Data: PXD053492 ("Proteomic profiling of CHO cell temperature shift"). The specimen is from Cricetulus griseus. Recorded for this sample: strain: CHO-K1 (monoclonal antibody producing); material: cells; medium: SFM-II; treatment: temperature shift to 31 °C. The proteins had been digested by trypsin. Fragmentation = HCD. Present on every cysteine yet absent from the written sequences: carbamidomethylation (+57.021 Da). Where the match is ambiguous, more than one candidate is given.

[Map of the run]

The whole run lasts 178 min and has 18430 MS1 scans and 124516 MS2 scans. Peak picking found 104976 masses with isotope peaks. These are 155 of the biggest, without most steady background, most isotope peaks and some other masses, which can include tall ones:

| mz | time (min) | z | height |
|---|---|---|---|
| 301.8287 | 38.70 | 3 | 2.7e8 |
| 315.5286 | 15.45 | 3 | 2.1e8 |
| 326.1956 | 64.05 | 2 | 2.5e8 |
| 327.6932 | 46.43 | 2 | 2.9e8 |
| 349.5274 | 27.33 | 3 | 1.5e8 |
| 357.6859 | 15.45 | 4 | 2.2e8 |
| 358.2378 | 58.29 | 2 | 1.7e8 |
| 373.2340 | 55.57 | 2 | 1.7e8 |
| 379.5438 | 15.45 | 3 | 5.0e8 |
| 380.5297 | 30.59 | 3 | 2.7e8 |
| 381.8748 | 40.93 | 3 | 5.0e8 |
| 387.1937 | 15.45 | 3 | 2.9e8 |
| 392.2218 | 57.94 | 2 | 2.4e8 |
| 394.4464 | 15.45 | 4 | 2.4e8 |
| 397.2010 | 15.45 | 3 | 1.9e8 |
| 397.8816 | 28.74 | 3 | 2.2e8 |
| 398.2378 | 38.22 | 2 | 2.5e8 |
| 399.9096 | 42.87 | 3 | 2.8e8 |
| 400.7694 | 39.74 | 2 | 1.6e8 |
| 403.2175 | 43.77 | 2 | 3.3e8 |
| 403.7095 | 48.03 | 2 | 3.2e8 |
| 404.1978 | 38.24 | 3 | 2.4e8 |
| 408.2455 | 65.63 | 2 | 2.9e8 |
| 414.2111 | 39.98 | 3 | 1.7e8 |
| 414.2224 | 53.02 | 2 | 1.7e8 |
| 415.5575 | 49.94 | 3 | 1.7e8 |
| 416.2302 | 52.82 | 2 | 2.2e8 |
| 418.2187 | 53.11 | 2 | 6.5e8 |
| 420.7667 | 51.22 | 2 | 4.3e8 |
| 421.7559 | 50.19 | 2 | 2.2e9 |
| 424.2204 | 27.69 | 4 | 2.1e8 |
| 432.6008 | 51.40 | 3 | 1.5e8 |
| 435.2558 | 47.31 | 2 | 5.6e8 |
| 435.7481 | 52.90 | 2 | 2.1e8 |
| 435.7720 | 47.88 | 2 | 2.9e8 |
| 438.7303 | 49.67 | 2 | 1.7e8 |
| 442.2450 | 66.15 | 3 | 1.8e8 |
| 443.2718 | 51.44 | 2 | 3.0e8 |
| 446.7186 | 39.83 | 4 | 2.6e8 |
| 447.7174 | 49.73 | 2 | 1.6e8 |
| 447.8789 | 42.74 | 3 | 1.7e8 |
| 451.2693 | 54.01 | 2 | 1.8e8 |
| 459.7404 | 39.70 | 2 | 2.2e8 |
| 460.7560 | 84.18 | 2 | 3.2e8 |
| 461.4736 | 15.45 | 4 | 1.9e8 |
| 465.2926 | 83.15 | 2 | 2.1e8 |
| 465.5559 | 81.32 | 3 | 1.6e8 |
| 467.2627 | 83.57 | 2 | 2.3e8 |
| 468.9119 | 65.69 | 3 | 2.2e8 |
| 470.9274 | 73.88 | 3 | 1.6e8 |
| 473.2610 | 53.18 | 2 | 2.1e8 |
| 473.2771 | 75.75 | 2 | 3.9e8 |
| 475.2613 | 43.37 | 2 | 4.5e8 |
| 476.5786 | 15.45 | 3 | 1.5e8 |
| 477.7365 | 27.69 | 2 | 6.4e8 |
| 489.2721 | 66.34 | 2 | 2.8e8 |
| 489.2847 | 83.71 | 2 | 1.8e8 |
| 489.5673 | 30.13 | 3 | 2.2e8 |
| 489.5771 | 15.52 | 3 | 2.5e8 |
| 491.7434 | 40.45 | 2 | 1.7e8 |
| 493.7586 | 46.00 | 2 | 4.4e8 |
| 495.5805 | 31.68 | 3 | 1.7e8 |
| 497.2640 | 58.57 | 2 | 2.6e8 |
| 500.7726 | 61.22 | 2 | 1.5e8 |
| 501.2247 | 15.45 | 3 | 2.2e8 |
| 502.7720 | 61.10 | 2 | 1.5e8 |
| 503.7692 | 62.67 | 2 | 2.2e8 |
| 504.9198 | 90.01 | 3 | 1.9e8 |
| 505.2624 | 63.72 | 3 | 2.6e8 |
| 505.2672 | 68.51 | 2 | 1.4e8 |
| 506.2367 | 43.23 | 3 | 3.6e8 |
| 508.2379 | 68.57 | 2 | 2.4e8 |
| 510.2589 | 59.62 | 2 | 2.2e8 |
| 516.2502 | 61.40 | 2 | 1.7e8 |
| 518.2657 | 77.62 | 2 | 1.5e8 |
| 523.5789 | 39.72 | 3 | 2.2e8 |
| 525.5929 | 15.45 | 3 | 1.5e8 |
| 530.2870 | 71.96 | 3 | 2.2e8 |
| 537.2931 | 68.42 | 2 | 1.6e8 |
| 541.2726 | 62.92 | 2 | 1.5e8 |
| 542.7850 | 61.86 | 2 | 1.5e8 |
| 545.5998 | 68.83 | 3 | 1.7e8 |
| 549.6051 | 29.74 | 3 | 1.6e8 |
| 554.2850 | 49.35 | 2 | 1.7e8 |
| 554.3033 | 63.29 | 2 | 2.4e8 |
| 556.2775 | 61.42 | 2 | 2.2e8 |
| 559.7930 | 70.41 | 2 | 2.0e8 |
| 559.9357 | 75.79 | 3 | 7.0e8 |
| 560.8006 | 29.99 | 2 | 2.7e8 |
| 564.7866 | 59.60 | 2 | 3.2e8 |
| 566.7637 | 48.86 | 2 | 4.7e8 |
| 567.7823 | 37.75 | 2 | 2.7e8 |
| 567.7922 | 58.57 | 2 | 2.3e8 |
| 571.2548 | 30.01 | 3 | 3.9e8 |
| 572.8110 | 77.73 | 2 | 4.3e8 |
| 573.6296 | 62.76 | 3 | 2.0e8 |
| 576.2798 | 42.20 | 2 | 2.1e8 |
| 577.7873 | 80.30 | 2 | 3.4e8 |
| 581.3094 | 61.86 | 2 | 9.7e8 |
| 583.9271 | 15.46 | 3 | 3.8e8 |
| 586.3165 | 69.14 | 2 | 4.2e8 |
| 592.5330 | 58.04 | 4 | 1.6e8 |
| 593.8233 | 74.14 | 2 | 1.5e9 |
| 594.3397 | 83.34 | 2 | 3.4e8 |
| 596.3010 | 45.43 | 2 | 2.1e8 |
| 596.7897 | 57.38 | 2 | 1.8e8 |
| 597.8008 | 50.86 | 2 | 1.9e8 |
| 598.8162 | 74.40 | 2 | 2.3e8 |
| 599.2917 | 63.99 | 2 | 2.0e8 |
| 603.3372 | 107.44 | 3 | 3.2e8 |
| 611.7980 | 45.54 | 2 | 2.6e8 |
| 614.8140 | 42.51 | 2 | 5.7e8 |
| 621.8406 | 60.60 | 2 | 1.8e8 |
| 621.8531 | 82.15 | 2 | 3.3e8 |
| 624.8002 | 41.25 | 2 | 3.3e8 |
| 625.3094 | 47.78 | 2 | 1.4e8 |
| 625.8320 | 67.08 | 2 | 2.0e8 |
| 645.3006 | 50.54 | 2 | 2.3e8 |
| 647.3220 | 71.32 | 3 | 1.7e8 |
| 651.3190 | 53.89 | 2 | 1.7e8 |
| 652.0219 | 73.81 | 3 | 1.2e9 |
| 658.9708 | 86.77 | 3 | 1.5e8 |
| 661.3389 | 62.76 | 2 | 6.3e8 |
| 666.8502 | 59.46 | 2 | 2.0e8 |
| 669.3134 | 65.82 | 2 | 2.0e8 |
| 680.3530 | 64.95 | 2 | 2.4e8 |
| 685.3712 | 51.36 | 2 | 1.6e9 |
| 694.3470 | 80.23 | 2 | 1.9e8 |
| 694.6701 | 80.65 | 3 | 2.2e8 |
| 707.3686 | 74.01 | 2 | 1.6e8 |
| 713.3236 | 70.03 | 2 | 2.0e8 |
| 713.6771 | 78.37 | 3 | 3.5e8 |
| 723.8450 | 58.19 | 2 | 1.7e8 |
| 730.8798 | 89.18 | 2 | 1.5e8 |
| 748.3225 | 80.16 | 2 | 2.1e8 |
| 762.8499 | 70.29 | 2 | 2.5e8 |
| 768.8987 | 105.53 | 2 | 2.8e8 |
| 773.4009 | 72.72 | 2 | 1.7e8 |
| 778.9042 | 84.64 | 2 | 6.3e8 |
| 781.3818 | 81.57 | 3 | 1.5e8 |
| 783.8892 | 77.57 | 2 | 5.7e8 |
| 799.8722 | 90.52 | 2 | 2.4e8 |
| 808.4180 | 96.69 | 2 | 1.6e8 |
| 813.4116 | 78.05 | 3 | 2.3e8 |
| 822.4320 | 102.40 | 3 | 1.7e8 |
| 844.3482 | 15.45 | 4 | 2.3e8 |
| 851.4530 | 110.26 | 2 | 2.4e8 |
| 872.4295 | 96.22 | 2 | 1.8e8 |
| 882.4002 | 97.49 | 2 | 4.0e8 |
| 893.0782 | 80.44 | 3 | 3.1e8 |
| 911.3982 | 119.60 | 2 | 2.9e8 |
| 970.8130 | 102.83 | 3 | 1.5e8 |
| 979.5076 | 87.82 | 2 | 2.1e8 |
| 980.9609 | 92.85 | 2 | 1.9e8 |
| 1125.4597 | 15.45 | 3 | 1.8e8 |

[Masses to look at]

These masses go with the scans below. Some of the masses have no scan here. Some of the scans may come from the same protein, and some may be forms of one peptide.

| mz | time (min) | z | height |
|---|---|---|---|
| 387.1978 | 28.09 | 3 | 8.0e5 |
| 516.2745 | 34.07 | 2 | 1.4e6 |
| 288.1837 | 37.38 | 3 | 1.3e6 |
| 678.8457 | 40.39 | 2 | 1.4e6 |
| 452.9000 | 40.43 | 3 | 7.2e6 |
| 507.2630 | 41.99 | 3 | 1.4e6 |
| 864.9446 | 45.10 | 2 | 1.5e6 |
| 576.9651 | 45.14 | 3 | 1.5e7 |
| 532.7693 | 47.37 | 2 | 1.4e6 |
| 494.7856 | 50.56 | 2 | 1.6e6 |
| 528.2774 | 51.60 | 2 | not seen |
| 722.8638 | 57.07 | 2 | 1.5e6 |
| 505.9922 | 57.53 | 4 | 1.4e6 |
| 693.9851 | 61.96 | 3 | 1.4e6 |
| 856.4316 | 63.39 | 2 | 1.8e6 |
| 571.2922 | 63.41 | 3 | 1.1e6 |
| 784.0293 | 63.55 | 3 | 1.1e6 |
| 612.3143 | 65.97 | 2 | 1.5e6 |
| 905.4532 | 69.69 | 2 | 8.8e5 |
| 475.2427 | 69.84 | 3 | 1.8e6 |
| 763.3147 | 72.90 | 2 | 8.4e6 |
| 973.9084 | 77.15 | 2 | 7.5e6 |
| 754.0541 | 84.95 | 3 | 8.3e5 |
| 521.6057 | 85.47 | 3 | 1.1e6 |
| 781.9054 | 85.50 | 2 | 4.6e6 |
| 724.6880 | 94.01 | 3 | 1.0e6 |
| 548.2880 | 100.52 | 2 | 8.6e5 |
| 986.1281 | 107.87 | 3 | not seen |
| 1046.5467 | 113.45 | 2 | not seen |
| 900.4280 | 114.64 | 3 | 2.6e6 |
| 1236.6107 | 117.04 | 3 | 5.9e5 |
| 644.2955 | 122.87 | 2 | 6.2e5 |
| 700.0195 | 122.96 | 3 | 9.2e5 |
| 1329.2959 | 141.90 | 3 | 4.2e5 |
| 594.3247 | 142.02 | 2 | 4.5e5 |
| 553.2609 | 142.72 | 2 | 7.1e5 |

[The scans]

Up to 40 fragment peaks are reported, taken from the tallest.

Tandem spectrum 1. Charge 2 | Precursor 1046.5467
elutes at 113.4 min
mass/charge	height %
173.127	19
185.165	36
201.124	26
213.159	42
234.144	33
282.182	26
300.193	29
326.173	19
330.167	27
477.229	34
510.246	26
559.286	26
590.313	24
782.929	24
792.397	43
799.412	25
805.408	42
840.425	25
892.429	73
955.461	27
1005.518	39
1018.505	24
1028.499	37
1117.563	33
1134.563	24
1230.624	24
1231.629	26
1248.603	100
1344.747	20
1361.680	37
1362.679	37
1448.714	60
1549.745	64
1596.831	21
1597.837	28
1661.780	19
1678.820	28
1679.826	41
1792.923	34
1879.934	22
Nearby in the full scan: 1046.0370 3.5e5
Fragment matches:
mz,ion
234.144,y(2) +SK
477.229,y(4) +NE
590.313,y(5) +L
805.408,y(7) +SQ
892.429,y(8) +S
1005.518,y(9) +L
1134.563,y(10) +E
1248.603,y(11) +N
1361.680,y(12) +I
1448.714,y(13) +S
1549.745,y(14) +T
1678.820,y(15) +E
213.159,b(2) +VL
300.193,b(3) +S
1661.780,y(15)-NH3
282.182,b(3)-H2O
1596.831,b(15)-H2O
1597.837,b(15)-NH3
185.165,a(2)
173.127,int(LS-CO)
201.124,int(LS)
330.167,int(SLE)
1362.679,y(12) 13C
1679.826,y(15) 13C
What it could be:
  VLSLETSINELSSQLNESK isolated at M+1 (confident, 99%)
From: Early endosome antigen 1 (LOC100758601, A0A8C2LK40)

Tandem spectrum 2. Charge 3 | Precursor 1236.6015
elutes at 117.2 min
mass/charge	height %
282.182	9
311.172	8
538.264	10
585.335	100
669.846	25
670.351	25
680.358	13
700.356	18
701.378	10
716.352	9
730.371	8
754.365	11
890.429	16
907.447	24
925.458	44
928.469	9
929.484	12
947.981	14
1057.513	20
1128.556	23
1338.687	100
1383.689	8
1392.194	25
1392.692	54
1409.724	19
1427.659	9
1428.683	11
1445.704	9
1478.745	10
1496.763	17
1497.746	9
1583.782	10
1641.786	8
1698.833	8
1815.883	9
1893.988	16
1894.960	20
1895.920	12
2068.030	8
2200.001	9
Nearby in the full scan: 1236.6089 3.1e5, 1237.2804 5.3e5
Fragment matches:
mz,ion
585.335,y(5)
700.356,y(6) +D
928.469,y(8) +DI
1057.513,y(9) +E
1128.556,y(10) +A
1338.687,y(12) +PL
669.846,y(12)++
1409.724,y(13) +A
1496.763,y(14) +S
1583.782,y(15) +S
1893.988,y(18) +PVN
2068.030,y(20) +SS
1392.194,y(27)++
680.358,b(7)
925.458,b(10) +SSA
1392.692,y(13)-NH3
1478.745,y(14)-H2O
890.429,y(17)-NH3++
1383.689,y(27)-NH3++
907.447,b(10)-H2O
282.182,int(PLA)
311.172,int(PVN)
670.351,y(12)++ 13C
What it could be:
  AEPTPLASSAPPASSLYSSPVNSSAPLAEDIDPELAR (probable, 90%)
From: Hepatocyte growth factor-regulated tyrosine kinase substrate (Hgs, G3GX75)

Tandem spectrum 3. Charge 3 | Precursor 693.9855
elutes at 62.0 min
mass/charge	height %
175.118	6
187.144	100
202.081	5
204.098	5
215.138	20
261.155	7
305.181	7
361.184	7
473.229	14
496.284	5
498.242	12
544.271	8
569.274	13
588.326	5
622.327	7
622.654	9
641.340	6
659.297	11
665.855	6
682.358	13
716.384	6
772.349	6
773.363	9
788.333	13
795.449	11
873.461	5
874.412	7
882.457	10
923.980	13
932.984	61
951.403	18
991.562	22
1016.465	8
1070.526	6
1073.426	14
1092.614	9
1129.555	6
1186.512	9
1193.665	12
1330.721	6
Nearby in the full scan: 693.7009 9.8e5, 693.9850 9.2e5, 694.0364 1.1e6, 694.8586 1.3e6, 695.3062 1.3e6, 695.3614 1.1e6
Fragment matches:
mz,ion
261.155,y(2) +NK
473.229,y(4) +PD
544.271,y(5) +A
659.297,y(6) +D
788.333,y(7) +E
951.403,y(8) +Y
772.349,b(8)
1016.465,b(10) +PF
1129.555,b(11) +L
What it could be:
  EKEAAGEGPFLYEDAPDNK (probable, 90%)
From: DNA repair nuclease/redox regulator APEX1 (APE, Q9Z2J2)

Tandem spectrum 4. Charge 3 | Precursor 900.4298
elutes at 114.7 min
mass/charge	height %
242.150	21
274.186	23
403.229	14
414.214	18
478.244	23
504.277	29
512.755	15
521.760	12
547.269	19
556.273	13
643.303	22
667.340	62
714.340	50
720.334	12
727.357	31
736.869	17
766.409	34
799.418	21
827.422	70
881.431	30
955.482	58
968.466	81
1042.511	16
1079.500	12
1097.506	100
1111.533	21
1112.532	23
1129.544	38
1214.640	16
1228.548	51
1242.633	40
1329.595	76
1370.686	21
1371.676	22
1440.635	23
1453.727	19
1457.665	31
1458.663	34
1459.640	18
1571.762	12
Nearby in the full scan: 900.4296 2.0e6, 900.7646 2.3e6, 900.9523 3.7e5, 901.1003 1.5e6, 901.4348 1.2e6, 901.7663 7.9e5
Fragment matches:
mz,ion
274.186,y(2) +VR
403.229,y(3) +E
504.277,y(4) +T
667.340,y(5) +Y
766.409,y(6) +V
881.431,y(7) +D
968.466,y(8) +S
1097.506,y(9) +E
1228.548,y(10) +M
1329.595,y(11) +T
1457.665,y(12) +Q
643.303,b(5)
714.340,b(6) +A
827.422,b(7) +L
414.214,b(7)++
955.482,b(8) +Q
478.244,b(8)++
1042.511,b(9) +S
521.760,b(9)++
1129.544,b(10) +S
1242.633,b(11) +L
1370.686,b(12) +Q
1079.500,y(9)-H2O
1440.635,y(12)-NH3
512.755,b(9)-H2O++
1111.533,b(10)-H2O
556.273,b(10)-H2O++
1453.727,b(13)-H2O
1214.640,a(11)
242.150,int(LQ)
1112.532,b(10)-H2O 13C
1458.663,y(12) 13C
What it could be:
  ERDIEALQSSLQTMESDVYTEVR (confident, 98%)
From: Cytoskeleton-associated protein 4 isoform X2 (Ckap4, A0A9J7F639)

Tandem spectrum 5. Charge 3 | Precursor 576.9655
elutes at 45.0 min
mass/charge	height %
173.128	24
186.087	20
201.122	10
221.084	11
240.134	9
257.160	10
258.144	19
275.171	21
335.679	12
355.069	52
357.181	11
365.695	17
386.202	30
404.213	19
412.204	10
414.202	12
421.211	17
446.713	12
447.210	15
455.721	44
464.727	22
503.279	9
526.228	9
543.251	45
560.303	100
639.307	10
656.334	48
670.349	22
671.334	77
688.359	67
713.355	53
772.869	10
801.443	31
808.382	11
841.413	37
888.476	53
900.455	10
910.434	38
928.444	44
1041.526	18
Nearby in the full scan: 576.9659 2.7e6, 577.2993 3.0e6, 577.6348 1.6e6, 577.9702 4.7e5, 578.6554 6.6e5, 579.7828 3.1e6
Fragment matches:
mz,ion
275.171,y(2) +QK
404.213,y(3) +E
503.279,y(4) +V
560.303,y(5) +G
688.359,y(6) +Q
801.443,y(7) +L
888.476,y(8) +S
543.251,b(4)
656.334,b(5) +L
713.355,b(6) +G
357.181,b(6)++
841.413,b(7) +Q
421.211,b(7)++
928.444,b(8) +S
464.727,b(8)++
1041.526,b(9) +L
257.160,y(2)-H2O
258.144,y(2)-NH3
386.202,y(3)-H2O
670.349,y(6)-H2O
671.334,y(6)-NH3
335.679,y(6)-H2O++
526.228,b(4)-NH3
639.307,b(5)-NH3
412.204,b(7)-H2O++
910.434,b(8)-H2O
455.721,b(8)-H2O++
900.455,a(8)
173.128,int(SL-CO)
186.087,int(GQ)
201.122,int(SL)
What it could be:
  QREELGQSLQGVEQK (confident, 99%)
From: Cytoskeleton-associated protein 4 isoform X2 (Ckap4, A0A9J7F639)

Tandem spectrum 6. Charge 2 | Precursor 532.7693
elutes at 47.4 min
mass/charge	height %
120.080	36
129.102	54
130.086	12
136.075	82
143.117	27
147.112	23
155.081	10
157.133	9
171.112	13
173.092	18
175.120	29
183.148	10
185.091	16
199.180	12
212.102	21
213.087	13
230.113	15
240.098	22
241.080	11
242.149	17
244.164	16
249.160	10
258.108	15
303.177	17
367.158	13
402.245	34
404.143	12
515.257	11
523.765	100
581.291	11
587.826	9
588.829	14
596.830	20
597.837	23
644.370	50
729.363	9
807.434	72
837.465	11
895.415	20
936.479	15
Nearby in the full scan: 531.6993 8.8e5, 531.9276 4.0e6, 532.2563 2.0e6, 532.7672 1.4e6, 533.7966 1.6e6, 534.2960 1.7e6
Fragment matches:
mz,ion
175.120,y(1) +R
303.177,y(2) +Q
402.245,y(3) +V
644.370,y(5) +LE
807.434,y(6) +Y
936.479,y(7) +E
258.108,b(2) +QE
240.098,b(2)-H2O
241.080,b(2)-NH3
404.143,b(3)-NH3
230.113,a(2)
523.765,precursor-H2O++
136.075,imm(Y)
What it could be:
  QEYLEVQR (confident, 99%)
From: Hepatocyte growth factor-regulated tyrosine kinase substrate (Hgs, G3GX75)

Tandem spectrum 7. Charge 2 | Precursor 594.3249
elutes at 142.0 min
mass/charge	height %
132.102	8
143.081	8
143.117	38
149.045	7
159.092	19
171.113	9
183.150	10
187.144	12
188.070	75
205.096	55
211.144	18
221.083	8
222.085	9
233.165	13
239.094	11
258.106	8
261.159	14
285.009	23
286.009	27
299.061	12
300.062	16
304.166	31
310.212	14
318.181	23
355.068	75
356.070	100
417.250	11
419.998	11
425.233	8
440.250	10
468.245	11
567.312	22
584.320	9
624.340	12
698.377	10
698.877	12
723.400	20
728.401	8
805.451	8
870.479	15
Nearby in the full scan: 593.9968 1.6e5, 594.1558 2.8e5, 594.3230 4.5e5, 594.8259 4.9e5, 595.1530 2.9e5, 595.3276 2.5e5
Fragment matches:
mz,ion
205.096,y(1) +W
318.181,y(2) +L
143.081,b(2) +AA
258.106,b(3) +D
468.245,b(5) +PL
567.312,b(6) +V
624.340,b(7) +G
723.400,b(8) +V
870.479,b(9) +F
440.250,a(5)
304.166,int(GVF)
310.212,int(PLV)
417.250,int(GVFL)
159.092,imm(W)
What it could be:
  AADPLVGVFLW (confident, 99%)
From: Phosphatidylinositol 5-phosphate 4-kinase type-2 gamma (Pip4k2c, A0A3L7IHK6)

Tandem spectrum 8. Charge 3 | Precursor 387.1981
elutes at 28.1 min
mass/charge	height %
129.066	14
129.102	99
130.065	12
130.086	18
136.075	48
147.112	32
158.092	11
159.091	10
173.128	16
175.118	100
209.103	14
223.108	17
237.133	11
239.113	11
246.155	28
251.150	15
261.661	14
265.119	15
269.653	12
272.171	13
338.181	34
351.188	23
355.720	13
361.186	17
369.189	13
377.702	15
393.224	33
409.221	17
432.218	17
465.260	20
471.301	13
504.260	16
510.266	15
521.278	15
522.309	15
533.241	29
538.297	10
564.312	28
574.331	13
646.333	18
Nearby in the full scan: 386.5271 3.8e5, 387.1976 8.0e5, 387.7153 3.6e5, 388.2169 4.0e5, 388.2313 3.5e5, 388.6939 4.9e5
Fragment matches:
mz,ion
175.118,y(1) +R
246.155,y(2) +A
393.224,y(3) +F
521.278,y(4) +Q
409.221,b(4)
510.266,b(5) +T
158.092,y(1)-NH3
504.260,y(4)-NH3
338.181,int(THV)
What it could be:
  ATHVTEQFAR (confident, 99%)
From: Cullin-7 isoform X1 (Cul7, A0A9J7J2Q4)

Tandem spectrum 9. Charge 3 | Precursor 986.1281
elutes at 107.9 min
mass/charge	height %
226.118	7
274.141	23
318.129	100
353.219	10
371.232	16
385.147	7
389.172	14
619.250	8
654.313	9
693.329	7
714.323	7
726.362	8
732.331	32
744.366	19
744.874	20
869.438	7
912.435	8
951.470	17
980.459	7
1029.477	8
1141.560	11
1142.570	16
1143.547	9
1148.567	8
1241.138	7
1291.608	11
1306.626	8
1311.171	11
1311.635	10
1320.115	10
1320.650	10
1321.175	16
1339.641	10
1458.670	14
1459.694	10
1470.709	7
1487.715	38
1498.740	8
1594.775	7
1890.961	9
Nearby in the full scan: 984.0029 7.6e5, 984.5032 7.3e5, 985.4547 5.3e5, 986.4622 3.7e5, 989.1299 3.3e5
Fragment matches:
mz,ion
318.129,y(3) +PSD
389.172,y(4) +A
1458.670,y(13)
619.250,b(5)
732.331,b(6) +L
1029.477,b(9) +PAE
1142.570,b(10) +L
693.329,b(12)++ +QD
1498.740,b(13) +L
1320.115,b(23)++
714.323,b(6)-H2O
1311.635,b(23)-NH3++
980.459,precursor-NH3+++
654.313,int(PAELQD)
What it could be:
  CSENKLPAELQDLPGLTHQYWSAPSD (probable, 90%)
From: DNA repair nuclease/redox regulator APEX1 (APE, Q9Z2J2)

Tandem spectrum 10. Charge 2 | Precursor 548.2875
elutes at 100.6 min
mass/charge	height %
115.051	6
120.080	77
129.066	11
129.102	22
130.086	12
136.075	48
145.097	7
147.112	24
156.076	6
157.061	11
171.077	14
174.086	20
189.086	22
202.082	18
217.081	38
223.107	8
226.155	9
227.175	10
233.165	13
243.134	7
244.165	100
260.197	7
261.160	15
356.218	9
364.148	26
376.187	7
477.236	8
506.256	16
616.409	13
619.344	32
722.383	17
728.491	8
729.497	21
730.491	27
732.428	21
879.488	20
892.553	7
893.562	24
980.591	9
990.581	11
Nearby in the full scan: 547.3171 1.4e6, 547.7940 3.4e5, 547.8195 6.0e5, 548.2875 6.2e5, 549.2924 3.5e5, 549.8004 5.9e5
Fragment matches:
mz,ion
147.112,y(1) +K
244.165,y(2) +P
506.256,y(4) +FD
619.344,y(5) +I
732.428,y(6) +L
879.488,y(7) +F
217.081,b(2) +TD
364.148,b(3) +F
477.236,b(4) +L
129.102,y(1)-H2O
130.086,y(1)-NH3
226.155,y(2)-H2O
189.086,a(2)
227.175,int(LI)
233.165,int(FL-CO)
261.160,int(FL)
376.187,int(DFL)
120.080,imm(F)
What it could be:
  TDFLIFDPK (confident, 99%)
From: Heparanase (Hpse, A0A061INU8)

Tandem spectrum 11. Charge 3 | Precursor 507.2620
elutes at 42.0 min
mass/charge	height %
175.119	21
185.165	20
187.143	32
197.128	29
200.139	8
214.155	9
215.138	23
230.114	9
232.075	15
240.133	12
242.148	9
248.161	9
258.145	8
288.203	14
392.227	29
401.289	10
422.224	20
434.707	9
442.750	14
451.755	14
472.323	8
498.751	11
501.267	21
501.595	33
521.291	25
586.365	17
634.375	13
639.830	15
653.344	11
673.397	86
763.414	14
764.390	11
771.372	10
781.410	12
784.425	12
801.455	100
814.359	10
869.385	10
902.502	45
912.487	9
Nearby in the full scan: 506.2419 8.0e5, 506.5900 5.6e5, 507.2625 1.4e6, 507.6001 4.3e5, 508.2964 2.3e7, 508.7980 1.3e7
Fragment matches:
mz,ion
248.161,y(2) +TK
422.224,y(4) +SS
521.291,y(5) +V
634.375,y(6) +I
763.414,y(7) +E
639.830,y(11)++
242.148,b(2) +QL
869.385,b(7)-NH3
434.707,b(7)-H2O++
214.155,a(2)
501.267,precursor-H2O+++
501.595,precursor-NH3+++
What it could be:
  QLEEEKEIVSSTK (confident, 99%)
From: Early endosome antigen 1 (LOC100758601, A0A8C2LK40)

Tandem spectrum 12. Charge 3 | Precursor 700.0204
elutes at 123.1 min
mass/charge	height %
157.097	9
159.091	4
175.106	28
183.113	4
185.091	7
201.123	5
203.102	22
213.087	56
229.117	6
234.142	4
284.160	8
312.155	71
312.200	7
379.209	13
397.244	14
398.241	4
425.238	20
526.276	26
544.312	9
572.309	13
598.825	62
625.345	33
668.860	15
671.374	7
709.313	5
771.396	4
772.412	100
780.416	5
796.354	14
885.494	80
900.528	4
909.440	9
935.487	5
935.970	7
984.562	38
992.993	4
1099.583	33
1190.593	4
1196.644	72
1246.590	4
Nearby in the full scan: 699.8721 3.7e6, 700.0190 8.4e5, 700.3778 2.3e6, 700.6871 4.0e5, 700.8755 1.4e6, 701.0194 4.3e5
Fragment matches:
mz,ion
234.142,y(2) +SK
709.313,y(6)
796.354,y(7) +S
909.440,y(8) +L
1246.590,y(11) +HSL
780.416,y(14)++ +LLS
935.487,y(16)++ +YF
992.993,y(17)++ +D
229.117,b(2) +LD
771.396,y(14)-H2O++
201.123,a(2)
What it could be:
  LDYFLLSHSLLSSLCDSK (probable, 90%)
From: DNA repair nuclease/redox regulator APEX1 (APE, Q9Z2J2)
Likely interfering peptide: TTPDVIFVFGFR (2+, m/z 699.87): b(2) 203.102, y(3) 379.209, y(4) 526.276, y(5) 625.345, y(6) 772.412, y(10) 1196.644

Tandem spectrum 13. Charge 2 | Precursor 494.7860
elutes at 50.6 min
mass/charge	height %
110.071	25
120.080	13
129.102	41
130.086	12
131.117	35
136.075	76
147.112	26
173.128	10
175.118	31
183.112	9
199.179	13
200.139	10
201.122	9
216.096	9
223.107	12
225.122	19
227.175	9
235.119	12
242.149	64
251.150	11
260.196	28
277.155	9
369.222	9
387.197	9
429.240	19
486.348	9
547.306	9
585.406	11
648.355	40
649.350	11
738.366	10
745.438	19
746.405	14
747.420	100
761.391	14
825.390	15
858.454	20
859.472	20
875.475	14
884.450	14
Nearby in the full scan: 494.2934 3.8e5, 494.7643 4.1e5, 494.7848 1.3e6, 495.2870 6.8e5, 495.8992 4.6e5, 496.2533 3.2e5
Fragment matches:
mz,ion
147.112,y(1) +K
260.196,y(2) +L
547.306,y(5) +ATD
648.355,y(6) +T
747.420,y(7) +V
875.475,y(8) +Q
242.149,b(2) +IQ
129.102,y(1)-H2O
130.086,y(1)-NH3
858.454,y(8)-NH3
429.240,y(8)-H2O++
225.122,b(2)-NH3
173.128,int(VT-CO)
183.112,int(VT-H2O)
201.122,int(VT)
What it could be:
  IQVTATDLK (confident, 99%)
From: Early endosome antigen 1 (LOC100758601, A0A8C2LK40)

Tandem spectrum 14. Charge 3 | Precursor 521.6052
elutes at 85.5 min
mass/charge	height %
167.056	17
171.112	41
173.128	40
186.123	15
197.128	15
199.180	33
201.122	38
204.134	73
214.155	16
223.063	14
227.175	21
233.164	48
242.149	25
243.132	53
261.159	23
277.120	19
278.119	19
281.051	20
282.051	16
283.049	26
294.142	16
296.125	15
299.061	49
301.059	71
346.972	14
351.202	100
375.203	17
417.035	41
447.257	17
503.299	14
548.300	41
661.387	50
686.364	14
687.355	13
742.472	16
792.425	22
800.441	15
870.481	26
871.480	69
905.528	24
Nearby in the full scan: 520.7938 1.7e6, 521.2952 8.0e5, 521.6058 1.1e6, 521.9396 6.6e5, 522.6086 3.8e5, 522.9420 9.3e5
Fragment matches:
mz,ion
447.257,y(4)
548.300,y(5) +T
661.387,y(6) +L
792.425,y(7) +M
905.528,y(8) +L
201.122,b(2) +SL
173.128,a(2)
What it could be:
  SLEEAQLMLTSNVK (probable, 90%)
From: Cytoskeleton-associated protein 4 isoform X2 (Ckap4, A0A9J7F639)

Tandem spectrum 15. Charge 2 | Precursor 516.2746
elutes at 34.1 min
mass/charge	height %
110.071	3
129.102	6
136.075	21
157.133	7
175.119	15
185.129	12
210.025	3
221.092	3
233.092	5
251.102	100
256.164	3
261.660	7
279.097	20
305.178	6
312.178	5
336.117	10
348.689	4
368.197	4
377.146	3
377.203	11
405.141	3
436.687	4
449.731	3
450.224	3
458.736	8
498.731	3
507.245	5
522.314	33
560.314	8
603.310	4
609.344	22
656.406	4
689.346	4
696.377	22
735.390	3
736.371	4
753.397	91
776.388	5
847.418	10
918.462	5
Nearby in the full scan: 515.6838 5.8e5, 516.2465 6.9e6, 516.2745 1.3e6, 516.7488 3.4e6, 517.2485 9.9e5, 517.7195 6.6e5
Fragment matches:
mz,ion
175.119,y(1) +R
560.314,y(5)
776.388,y(7) +SE
847.418,y(8) +A
918.462,y(9) +A
185.129,b(2) +LA
256.164,b(3) +A
157.133,a(2)
What it could be:
  LAASEGSLQR (probable, 90%)
From: Early endosome antigen 1 (LOC100758601, A0A8C2LK40)
Likely interfering peptide: DYGSSPLHR (2+, m/z 516.25): b(2) 279.097, y(2) 312.178, b(3) 336.117, y(4) 522.314, y(5) 609.344, y(6) 696.377, y(7) 753.397

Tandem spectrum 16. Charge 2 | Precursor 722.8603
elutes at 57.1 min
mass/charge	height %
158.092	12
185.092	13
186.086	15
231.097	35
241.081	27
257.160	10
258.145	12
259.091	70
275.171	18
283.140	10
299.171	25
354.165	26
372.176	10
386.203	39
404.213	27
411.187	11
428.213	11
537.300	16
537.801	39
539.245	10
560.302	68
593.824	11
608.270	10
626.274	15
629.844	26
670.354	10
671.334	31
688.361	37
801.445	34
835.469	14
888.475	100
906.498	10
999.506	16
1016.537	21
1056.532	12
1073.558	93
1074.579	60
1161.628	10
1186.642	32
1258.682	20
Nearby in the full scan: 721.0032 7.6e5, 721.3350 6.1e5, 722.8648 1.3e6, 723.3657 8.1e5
Relative to scan 5, this peptide measures about 284.17 Da lighter. Recurring here: that scan's y(2), y(3), y(5), y(6), y(7) and y(8). Moved by the same mass: scan 5's b(5) to 372.176 (b(3) here).
Fragment matches:
mz,ion
275.171,y(2) +QK
404.213,y(3) +E
560.302,y(5) +GV
688.361,y(6) +Q
801.445,y(7) +L
888.475,y(8) +S
1016.537,y(9) +Q
1073.558,y(10) +G
1186.642,y(11) +L
593.824,y(11)++
259.091,b(2) +EE
372.176,b(3) +L
257.160,y(2)-H2O
258.145,y(2)-NH3
386.203,y(3)-H2O
670.354,y(6)-H2O
671.334,y(6)-NH3
999.506,y(9)-NH3
1056.532,y(10)-NH3
241.081,b(2)-H2O
354.165,b(3)-H2O
411.187,b(4)-H2O
539.245,b(5)-H2O
626.274,b(6)-H2O
231.097,a(2)
158.092,int(GQ-CO)
186.086,int(GQ)
299.171,int(LGQ)
428.213,int(ELGQ)
What it could be:
  EELGQSLQGVEQK (probable, 90%)
From: Cytoskeleton-associated protein 4 isoform X2 (Ckap4, A0A9J7F639)

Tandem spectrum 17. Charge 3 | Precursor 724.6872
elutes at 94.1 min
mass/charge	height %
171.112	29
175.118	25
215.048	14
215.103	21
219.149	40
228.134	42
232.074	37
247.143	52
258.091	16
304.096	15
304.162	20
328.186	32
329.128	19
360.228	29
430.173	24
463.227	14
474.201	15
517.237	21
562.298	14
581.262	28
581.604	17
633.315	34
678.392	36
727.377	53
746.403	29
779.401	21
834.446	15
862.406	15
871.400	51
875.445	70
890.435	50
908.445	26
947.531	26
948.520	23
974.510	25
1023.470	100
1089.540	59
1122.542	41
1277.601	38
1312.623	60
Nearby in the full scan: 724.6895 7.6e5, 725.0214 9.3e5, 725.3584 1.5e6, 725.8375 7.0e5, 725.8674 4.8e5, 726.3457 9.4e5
Fragment matches:
mz,ion
175.118,y(1) +R
304.162,y(2) +E
1312.623,y(11)
871.400,y(15)++
247.143,b(2) +FV
360.228,b(3) +L
219.149,a(2)
329.128,int(APC)
430.173,int(PCAT)
What it could be:
  FVLAPCATPAEAFIQHDER (probable, 90%)
From: Protein arginine methyltransferase NDUFAF7 (Ndufaf7, A0A9J7GFV5)
Likely interfering peptide: VAGMDVELTVEER (2+, m/z 724.36): b(2) 171.112, b(3) 228.134, b(5) 474.201, y(5) 633.315, y(6) 746.403, y(7) 875.445, y(8) 974.510, y(9) 1089.540, y(11) 1277.601

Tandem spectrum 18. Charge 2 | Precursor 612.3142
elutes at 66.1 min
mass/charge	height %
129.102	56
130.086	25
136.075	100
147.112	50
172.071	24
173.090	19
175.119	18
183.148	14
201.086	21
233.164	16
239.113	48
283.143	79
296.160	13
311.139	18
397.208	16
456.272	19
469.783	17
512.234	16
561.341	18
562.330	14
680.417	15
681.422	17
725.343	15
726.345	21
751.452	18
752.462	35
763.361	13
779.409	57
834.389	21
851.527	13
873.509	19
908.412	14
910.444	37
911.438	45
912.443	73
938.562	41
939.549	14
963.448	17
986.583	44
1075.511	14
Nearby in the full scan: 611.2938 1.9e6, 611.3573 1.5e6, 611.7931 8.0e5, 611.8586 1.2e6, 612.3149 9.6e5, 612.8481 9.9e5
Fragment matches:
mz,ion
147.112,y(1) +K
779.409,y(7)
910.444,y(8) +M
201.086,b(2) +EA
129.102,y(1)-H2O
130.086,y(1)-NH3
296.160,b(3)-H2O
173.090,a(2)
What it could be:
  EALMTELSTTK (probable, 90%)
From: Early endosome antigen 1 (LOC100758601, A0A8C2LK40)

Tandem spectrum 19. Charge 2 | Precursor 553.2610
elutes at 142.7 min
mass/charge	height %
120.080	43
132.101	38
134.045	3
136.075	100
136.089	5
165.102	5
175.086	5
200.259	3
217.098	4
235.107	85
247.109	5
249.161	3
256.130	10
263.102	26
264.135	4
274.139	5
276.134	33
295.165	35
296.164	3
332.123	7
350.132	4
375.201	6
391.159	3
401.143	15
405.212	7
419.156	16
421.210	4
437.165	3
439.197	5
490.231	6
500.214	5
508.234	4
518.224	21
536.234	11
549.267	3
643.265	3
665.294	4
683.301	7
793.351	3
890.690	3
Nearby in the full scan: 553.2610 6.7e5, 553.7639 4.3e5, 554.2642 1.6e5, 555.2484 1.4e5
Fragment matches:
mz,ion
132.101,y(1) +L
295.165,y(2) +Y
263.102,b(2) +DF
350.132,b(3) +S
437.165,b(4) +S
536.234,b(5) +V
683.301,b(6) +F
405.212,y(3)-H2O
332.123,b(3)-H2O
419.156,b(4)-H2O
518.224,b(5)-H2O
665.294,b(6)-H2O
793.351,b(7)-H2O
235.107,a(2)
508.234,a(5)
256.130,int(SSV-H2O)
274.139,int(SSV)
276.134,int(FQ)
375.201,int(VFQ)
421.210,int(FSSV)
439.197,int(FQY)
120.080,imm(F)
136.075,imm(Y)
What it could be:
  DFSSVFQYL (confident, 99%)
From: 3-hydroxyisobutyrate dehydrogenase (Hibadh, A0A8C2QE64)

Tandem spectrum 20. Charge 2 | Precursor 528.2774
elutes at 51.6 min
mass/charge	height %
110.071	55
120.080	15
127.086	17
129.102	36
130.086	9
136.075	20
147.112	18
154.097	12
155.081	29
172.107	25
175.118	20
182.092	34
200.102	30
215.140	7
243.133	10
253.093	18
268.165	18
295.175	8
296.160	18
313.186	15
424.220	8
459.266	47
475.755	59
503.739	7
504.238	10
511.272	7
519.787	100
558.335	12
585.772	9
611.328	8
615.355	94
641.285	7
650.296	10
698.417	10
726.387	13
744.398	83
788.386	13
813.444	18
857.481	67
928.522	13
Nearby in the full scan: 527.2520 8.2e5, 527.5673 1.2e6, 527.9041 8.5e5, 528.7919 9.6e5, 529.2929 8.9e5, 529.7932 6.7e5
Fragment matches:
mz,ion
175.118,y(1) +R
788.386,y(6)
155.081,b(2) +GP
268.165,b(3) +L
127.086,a(2)
What it could be:
  GPLDLQEQR (probable, 90%)
From: Cullin-7 isoform X1 (Cul7, A0A9J7J2Q4)

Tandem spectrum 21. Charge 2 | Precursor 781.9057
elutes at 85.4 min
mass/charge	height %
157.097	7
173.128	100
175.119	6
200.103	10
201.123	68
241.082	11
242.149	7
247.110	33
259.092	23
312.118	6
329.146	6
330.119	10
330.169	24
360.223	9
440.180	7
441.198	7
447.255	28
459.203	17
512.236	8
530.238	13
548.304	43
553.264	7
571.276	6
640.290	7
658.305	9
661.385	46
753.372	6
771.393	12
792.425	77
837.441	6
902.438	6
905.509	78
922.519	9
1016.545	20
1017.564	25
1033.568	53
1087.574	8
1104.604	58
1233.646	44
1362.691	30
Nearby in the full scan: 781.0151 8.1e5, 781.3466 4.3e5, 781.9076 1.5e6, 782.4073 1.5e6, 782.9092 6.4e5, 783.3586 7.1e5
The same neutral mass as scan 14, in a different charge state and at about the same time. Shared peaks include scan 14's b(2), y(4), y(5), y(6), y(7) and y(8).
Fragment matches:
mz,ion
360.223,y(3) +NVK
447.255,y(4) +S
548.304,y(5) +T
661.385,y(6) +L
792.425,y(7) +M
905.509,y(8) +L
1033.568,y(9) +Q
1104.604,y(10) +A
1233.646,y(11) +E
1362.691,y(12) +E
201.123,b(2) +SL
459.203,b(4) +EE
658.305,b(6) +AQ
771.393,b(7) +L
1016.545,y(9)-NH3
1087.574,y(10)-NH3
441.198,b(4)-H2O
512.236,b(5)-H2O
640.290,b(6)-H2O
753.372,b(7)-H2O
173.128,a(2)
200.103,int(AQ)
241.082,int(EE-H2O)
242.149,int(QL)
259.092,int(EE)
329.146,int(EAQ)
What it could be:
  SLEEAQLMLTSNVK (confident, 99%)
From: Cytoskeleton-associated protein 4 isoform X2 (Ckap4, A0A9J7F639)

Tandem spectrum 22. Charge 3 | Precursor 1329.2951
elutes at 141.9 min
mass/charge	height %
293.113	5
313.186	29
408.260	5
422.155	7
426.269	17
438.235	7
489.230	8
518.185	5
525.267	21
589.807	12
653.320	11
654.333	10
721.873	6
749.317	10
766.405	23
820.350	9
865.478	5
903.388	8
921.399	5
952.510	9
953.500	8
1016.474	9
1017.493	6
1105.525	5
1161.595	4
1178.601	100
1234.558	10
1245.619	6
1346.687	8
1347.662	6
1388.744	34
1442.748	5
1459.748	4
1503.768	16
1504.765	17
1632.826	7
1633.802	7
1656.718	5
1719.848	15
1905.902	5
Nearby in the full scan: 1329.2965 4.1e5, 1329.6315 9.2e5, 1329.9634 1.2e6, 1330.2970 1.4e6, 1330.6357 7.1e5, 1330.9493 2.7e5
Fragment matches:
mz,ion
438.235,y(3) +YQK
525.267,y(4) +S
653.320,y(5) +Q
766.405,y(6) +L
865.478,y(7) +V
952.510,y(8) +S
1178.601,y(10) +PE
589.807,y(10)++
1388.744,y(12) +PI
1503.768,y(13) +D
1632.826,y(14) +E
1719.848,y(15) +S
1905.902,y(16) +W
313.186,b(3) +QLA
426.269,b(4) +I
1245.619,b(11)
1459.748,b(13) +TL
408.260,b(4)-H2O
293.113,int(EY)
422.155,int(EYE)
518.185,int(WSED)
749.317,int(PLYDME)
1504.765,y(13) 13C
What it could be:
  QLAIPLYDMEATLAEYEEWSEDPIPESVLQSYQK (confident, 99%)
From: Spliceosome associated factor 3, U4/U6 recycling protein (LOC100762447, A0A9J7FYV1)

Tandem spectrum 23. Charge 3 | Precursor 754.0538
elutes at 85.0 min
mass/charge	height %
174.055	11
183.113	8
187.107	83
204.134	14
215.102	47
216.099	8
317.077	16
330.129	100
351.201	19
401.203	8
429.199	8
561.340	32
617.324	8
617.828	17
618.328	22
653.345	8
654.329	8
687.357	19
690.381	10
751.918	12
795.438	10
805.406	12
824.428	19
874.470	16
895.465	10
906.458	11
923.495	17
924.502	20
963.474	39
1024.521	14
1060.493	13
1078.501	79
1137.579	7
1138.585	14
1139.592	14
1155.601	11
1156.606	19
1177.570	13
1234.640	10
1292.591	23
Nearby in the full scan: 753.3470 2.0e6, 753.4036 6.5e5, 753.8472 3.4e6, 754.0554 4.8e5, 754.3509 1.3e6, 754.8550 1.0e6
Fragment matches:
mz,ion
204.134,y(2) +GK
751.918,y(15)++
795.438,y(16)++ +S
874.470,y(18)++ +SA
187.107,y(2)-NH3
What it could be:
  EAPSQSASPALQHLVEGLGPSGK (possible, 60%)
From: Cullin-7 isoform X1 (Cul7, A0A9J7J2Q4), if the peptide is right
Likely interfering peptide: DVDVDGTDEPIFGK (2+, m/z 753.85): b(2) 215.102, b(3) 330.129, y(3) 351.201, b(4) 429.199, y(5) 561.340, y(6) 690.381, y(7) 805.406, y(8) 906.458, y(9) 963.474, y(10) 1078.501, y(11) 1177.570

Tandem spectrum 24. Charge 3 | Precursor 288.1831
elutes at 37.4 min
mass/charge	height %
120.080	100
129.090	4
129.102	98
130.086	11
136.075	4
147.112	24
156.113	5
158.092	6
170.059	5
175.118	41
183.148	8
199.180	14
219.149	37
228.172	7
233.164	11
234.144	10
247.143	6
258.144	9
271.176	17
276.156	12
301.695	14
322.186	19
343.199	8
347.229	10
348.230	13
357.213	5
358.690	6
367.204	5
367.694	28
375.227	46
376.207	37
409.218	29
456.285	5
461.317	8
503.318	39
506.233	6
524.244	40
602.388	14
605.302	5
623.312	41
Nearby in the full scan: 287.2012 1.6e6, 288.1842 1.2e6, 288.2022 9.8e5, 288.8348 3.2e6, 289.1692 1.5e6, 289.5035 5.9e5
Fragment matches:
mz,ion
147.112,y(1) +K
276.156,y(2) +E
375.227,y(3) +V
503.318,y(4) +K
602.388,y(5) +V
301.695,y(5)++
129.102,y(1)-H2O
130.086,y(1)-NH3
258.144,y(2)-H2O
357.213,y(3)-H2O
233.164,a(2)
456.285,int(VKVE)
120.080,imm(F)
What it could be:
  LFVKVEK (confident, 99%)
From: Cytoskeleton-associated protein 4 isoform X2 (Ckap4, A0A9J7F639)

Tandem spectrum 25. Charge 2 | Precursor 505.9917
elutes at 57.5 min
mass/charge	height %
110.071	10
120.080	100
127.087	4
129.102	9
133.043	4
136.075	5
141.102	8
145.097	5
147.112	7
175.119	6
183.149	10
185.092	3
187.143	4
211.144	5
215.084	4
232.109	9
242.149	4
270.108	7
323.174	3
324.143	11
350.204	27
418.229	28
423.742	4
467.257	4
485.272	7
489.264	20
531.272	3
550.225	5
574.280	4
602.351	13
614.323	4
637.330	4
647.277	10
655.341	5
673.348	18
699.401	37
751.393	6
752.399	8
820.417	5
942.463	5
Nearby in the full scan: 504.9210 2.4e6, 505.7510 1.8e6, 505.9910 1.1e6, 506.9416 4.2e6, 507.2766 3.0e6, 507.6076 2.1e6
Fragment matches: -
What it could be: unassigned

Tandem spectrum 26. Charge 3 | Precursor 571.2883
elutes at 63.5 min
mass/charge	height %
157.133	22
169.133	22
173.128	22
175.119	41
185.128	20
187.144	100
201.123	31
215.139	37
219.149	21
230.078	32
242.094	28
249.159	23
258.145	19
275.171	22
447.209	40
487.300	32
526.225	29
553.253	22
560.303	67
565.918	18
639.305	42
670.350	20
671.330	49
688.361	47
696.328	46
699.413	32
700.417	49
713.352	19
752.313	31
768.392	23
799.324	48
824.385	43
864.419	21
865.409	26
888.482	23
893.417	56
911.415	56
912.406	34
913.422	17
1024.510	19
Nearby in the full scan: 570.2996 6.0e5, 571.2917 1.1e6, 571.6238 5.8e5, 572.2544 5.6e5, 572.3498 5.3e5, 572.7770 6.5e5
Compared with scan 5, the neutral mass is about 17.03 Da lighter. Recurring here: scan 5's y(2), y(5), y(6) and y(8). Shifted by that mass: scan 5's b(4) to 526.225, b(5) to 639.305, b(6) to 696.328, b(7) to 824.385, b(8) to 911.415.
Fragment matches:
mz,ion
275.171,y(2) +QK
560.303,y(5) +GVE
688.361,y(6) +Q
888.482,y(8) +SL
526.225,b(4)
639.305,b(5) +L
696.328,b(6) +G
824.385,b(7) +Q
911.415,b(8) +S
1024.510,b(9) +L
258.145,y(2)-NH3
670.350,y(6)-H2O
671.330,y(6)-NH3
893.417,b(8)-H2O
447.209,b(8)-H2O++
173.128,int(SL-CO)
201.123,int(SL)
What it could be:
  [Gln->pyro-Glu]-QREELGQSLQGVEQK (confident, 99%)
From: Cytoskeleton-associated protein 4 isoform X2 (Ckap4, A0A9J7F639)

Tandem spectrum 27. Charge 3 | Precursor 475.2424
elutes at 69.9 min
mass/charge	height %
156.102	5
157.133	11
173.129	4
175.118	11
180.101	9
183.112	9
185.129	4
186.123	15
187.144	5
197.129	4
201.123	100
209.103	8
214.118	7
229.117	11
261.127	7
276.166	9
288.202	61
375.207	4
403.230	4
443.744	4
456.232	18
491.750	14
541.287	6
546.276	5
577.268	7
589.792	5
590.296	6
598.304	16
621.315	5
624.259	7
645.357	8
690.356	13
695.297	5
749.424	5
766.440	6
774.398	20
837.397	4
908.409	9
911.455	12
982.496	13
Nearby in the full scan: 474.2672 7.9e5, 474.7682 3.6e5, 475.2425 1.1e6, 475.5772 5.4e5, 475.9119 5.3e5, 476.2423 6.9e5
Fragment matches:
mz,ion
175.118,y(1) +R
288.202,y(2) +L
403.230,y(3) +D
645.357,y(5) +EI
774.398,y(6) +E
911.455,y(7) +H
456.232,y(7)++
982.496,y(8) +A
491.750,y(8)++
541.287,y(9)++ +V
598.304,y(10)++ +N
229.117,b(2) +DL
908.409,b(8)
589.792,y(10)-NH3++
201.123,a(2)
186.123,int(NV-CO)
209.103,int(AH)
214.118,int(NV)
590.296,y(10)-NH3++ 13C
What it could be:
  DLNVAHEEIDLR (confident, 99%)
From: DNA repair nuclease/redox regulator APEX1 (APE, Q9Z2J2)

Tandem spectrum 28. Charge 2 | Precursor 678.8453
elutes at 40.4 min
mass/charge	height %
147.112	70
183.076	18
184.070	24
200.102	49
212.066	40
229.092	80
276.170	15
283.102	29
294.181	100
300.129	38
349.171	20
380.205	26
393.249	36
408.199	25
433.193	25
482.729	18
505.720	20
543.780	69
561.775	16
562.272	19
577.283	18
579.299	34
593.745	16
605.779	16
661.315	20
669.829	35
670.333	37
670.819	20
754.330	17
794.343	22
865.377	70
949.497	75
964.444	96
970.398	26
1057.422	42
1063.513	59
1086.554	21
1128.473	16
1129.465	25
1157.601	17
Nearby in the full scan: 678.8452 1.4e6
Fragment matches:
mz,ion
147.112,y(1) +K
294.181,y(2) +F
393.249,y(3) +V
949.497,y(9)
1086.554,y(10) +H
543.780,y(10)++
1157.601,y(11) +A
579.299,y(11)++
200.102,b(2) +AQ
408.199,b(4) +AH
794.343,b(8)
865.377,b(9) +A
433.193,b(9)++
964.444,b(10) +V
482.729,b(10)++
1063.513,b(11) +V
276.170,y(2)-H2O
183.076,b(2)-NH3
380.205,a(4)
670.333,precursor-NH3++
What it could be:
  AQAHGAEEAVVFK (confident, 99%)
From: Cytoskeleton-associated protein 4 isoform X2 (Ckap4, A0A9J7F639)

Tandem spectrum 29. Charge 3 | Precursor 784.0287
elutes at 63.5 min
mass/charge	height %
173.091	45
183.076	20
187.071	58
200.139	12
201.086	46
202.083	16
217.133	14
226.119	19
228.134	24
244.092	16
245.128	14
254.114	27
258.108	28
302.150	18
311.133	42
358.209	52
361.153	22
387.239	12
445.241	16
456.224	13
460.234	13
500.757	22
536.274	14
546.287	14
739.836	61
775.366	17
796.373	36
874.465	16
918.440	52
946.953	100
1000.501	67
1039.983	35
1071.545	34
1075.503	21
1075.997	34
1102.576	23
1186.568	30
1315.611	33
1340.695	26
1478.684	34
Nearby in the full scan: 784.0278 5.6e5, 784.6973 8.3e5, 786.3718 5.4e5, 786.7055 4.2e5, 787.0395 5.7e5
Fragment matches:
mz,ion
358.209,y(4)
445.241,y(5) +S
546.287,y(6) +T
1000.501,y(10)
500.757,y(10)++
1071.545,y(11) +A
536.274,y(11)++
1186.568,y(12) +D
1315.611,y(13) +E
1478.684,y(14) +Y
739.836,y(14)++
796.373,y(15)++ +L
918.440,y(17)++ +PF
946.953,y(18)++ +G
1039.983,y(20)++ +GE
1075.503,y(21)++ +A
201.086,b(2) +EA
183.076,b(2)-H2O
254.114,b(3)-H2O
311.133,b(4)-H2O
173.091,a(2)
187.071,int(GE)
217.133,int(PF-CO)
244.092,int(GEG)
245.128,int(PF)
258.108,int(AGE)
302.150,int(GPF)
1075.997,y(21)++ 13C
What it could be:
  EAAGEGPFLYEDAPDNKTSPGGK (confident, 99%)
From: DNA repair nuclease/redox regulator APEX1 (APE, Q9Z2J2)

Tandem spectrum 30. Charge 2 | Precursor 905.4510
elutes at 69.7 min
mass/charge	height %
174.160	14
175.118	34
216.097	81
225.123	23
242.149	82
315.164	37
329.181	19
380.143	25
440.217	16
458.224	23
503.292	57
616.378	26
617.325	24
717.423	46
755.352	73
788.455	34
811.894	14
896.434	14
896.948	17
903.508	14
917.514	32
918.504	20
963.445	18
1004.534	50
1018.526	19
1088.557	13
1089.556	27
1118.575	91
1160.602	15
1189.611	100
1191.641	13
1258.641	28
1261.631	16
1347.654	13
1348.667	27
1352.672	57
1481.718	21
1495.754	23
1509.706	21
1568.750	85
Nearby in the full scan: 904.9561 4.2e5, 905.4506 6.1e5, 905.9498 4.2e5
Fragment matches:
mz,ion
175.118,y(1) +R
503.292,y(4) +SQL
616.378,y(5) +I
717.423,y(6) +T
788.455,y(7) +A
1004.534,y(9) +SE
1118.575,y(10) +N
1189.611,y(11) +A
1352.672,y(12) +Y
1481.718,y(13) +E
1568.750,y(14) +S
242.149,b(2) +LQ
329.181,b(3) +S
458.224,b(4) +E
225.123,b(2)-NH3
440.217,b(4)-H2O
216.097,int(QS)
380.143,int(SEY)
What it could be:
  LQSEYANSEATISQLR (confident, 99%)
From: Early endosome antigen 1 (LOC100758601, A0A8C2LK40)

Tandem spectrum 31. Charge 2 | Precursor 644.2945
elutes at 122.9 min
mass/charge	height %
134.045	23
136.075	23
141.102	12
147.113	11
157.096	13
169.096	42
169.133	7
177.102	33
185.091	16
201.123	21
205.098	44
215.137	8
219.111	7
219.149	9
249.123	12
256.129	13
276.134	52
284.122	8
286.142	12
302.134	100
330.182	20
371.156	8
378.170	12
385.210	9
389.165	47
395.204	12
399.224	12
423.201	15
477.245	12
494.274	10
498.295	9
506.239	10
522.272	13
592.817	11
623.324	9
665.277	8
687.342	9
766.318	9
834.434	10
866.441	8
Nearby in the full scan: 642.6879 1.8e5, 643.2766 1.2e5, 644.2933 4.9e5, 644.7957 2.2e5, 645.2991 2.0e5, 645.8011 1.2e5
Fragment matches:
mz,ion
134.045,y(1) +D
302.134,y(3) +PA
389.165,y(4) +S
665.277,y(6) +FE
766.318,y(7) +T
205.098,b(2) +GF
276.134,b(3) +A
423.201,b(4) +F
522.272,b(5) +V
623.324,b(6) +T
284.122,y(3)-H2O
371.156,y(4)-H2O
177.102,a(2)
494.274,a(5)
141.102,int(PA-CO)
157.096,int(SP-CO)
169.096,int(PA)
185.091,int(SP)
201.123,int(VT)
219.111,int(FA)
249.123,int(TF)
256.129,int(SPA)
What it could be:
  GFAFVTFESPAD (confident, 99%)
From: Heterogeneous nuclear ribonucleoprotein G-like 1-like protein (Rbmx, A0A061I1F0)

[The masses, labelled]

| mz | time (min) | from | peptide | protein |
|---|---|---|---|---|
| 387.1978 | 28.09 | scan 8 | ATHVTEQFAR | Cul7 |
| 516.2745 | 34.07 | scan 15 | LAASEGSLQR | Early endosome antigen 1 (A0A8C2LK40) |
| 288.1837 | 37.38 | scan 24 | LFVKVEK | Ckap4 |
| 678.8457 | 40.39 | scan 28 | AQAHGAEEAVVFK | Ckap4 |
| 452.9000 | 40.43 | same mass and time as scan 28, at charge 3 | AQAHGAEEAVVFK | Ckap4 |
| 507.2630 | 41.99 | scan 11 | QLEEEKEIVSSTK | Early endosome antigen 1 (A0A8C2LK40) |
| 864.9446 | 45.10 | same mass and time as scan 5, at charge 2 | QREELGQSLQGVEQK | Ckap4 |
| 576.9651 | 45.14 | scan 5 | QREELGQSLQGVEQK | Ckap4 |
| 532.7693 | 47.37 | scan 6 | QEYLEVQR | Hgs |
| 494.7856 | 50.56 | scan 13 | IQVTATDLK | Early endosome antigen 1 (A0A8C2LK40) |
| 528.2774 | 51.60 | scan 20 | GPLDLQEQR | Cul7 |
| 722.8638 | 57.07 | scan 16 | EELGQSLQGVEQK | Ckap4 |
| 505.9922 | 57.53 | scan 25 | unknown | - |
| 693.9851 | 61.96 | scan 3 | EKEAAGEGPFLYEDAPDNK | APE |
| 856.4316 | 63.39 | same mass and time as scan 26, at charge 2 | [Gln->pyro-Glu]-QREELGQSLQGVEQK | Ckap4 |
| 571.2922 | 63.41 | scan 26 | [Gln->pyro-Glu]-QREELGQSLQGVEQK | Ckap4 |
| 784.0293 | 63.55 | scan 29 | EAAGEGPFLYEDAPDNKTSPGGK | APE |
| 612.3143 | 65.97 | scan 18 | EALMTELSTTK | Early endosome antigen 1 (A0A8C2LK40) |
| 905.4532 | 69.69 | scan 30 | LQSEYANSEATISQLR | Early endosome antigen 1 (A0A8C2LK40) |
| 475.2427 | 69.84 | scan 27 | DLNVAHEEIDLR | APE |
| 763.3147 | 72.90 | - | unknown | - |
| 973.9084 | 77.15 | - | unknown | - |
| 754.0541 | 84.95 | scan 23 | EAPSQSASPALQHLVEGLGPSGK (uncertain) | Cul7, if the peptide is right |
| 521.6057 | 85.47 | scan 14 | SLEEAQLMLTSNVK | Ckap4 |
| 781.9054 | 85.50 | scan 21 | SLEEAQLMLTSNVK | Ckap4 |
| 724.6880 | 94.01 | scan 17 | FVLAPCATPAEAFIQHDER | Ndufaf7 |
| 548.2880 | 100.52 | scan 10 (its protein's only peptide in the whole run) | TDFLIFDPK | Hpse (rests on one peptide) |
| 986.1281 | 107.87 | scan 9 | CSENKLPAELQDLPGLTHQYWSAPSD | APE |
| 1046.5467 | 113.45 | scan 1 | VLSLETSINELSSQLNESK isolated at M+1 | Early endosome antigen 1 (A0A8C2LK40) |
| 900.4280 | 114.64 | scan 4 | ERDIEALQSSLQTMESDVYTEVR | Ckap4 |
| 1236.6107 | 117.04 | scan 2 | AEPTPLASSAPPASSLYSSPVNSSAPLAEDIDPELAR | Hgs |
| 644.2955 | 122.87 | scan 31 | GFAFVTFESPAD | Rbmx |
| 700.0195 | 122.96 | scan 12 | LDYFLLSHSLLSSLCDSK | APE |
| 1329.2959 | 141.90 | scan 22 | QLAIPLYDMEATLAEYEEWSEDPIPESVLQSYQK | Spliceosome associated factor 3, U4/U6 recycling protein (A0A9J7FYV1) |
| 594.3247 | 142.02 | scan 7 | AADPLVGVFLW | Pip4k2c |
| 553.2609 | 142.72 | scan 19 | DFSSVFQYL | Hibadh |

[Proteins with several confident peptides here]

- Scans 1, 11, 13, 15, 18 and 30: 6 peptides of Early endosome antigen 1 (LOC100758601, A0A8C2LK40). These scans cover residues 258-273, 353-362, 616-634, 773-785, 834-842 and 849-859 of its 1411 residues.
- Scans 2 and 6: 2 peptides of Hepatocyte growth factor-regulated tyrosine kinase substrate (Hgs, G3GX75). These scans cover residues 292-328 and 521-528 of its 776 residues.
- Scans 3, 9, 12, 27 and 29: 5 peptides of DNA repair nuclease/redox regulator APEX1 (APE, Q9Z2J2). These scans cover residues 33-57, 98-123, 209-220 and 281-298 of its 317 residues.
- Scans 4, 5, 14, 16, 21, 24, 26 and 28: 6 peptides of Cytoskeleton-associated protein 4 isoform X2 (Ckap4, A0A9J7F639). These scans cover residues 126-140, 284-306, 362-374, 450-463 and 562-568 of its 573 residues.
- Scans 8 and 20: 2 peptides of Cullin-7 isoform X1 (Cul7, A0A9J7J2Q4). These scans cover residues 1249-1258 and 1563-1571 of its 1751 residues. Scan 23 may belong here too.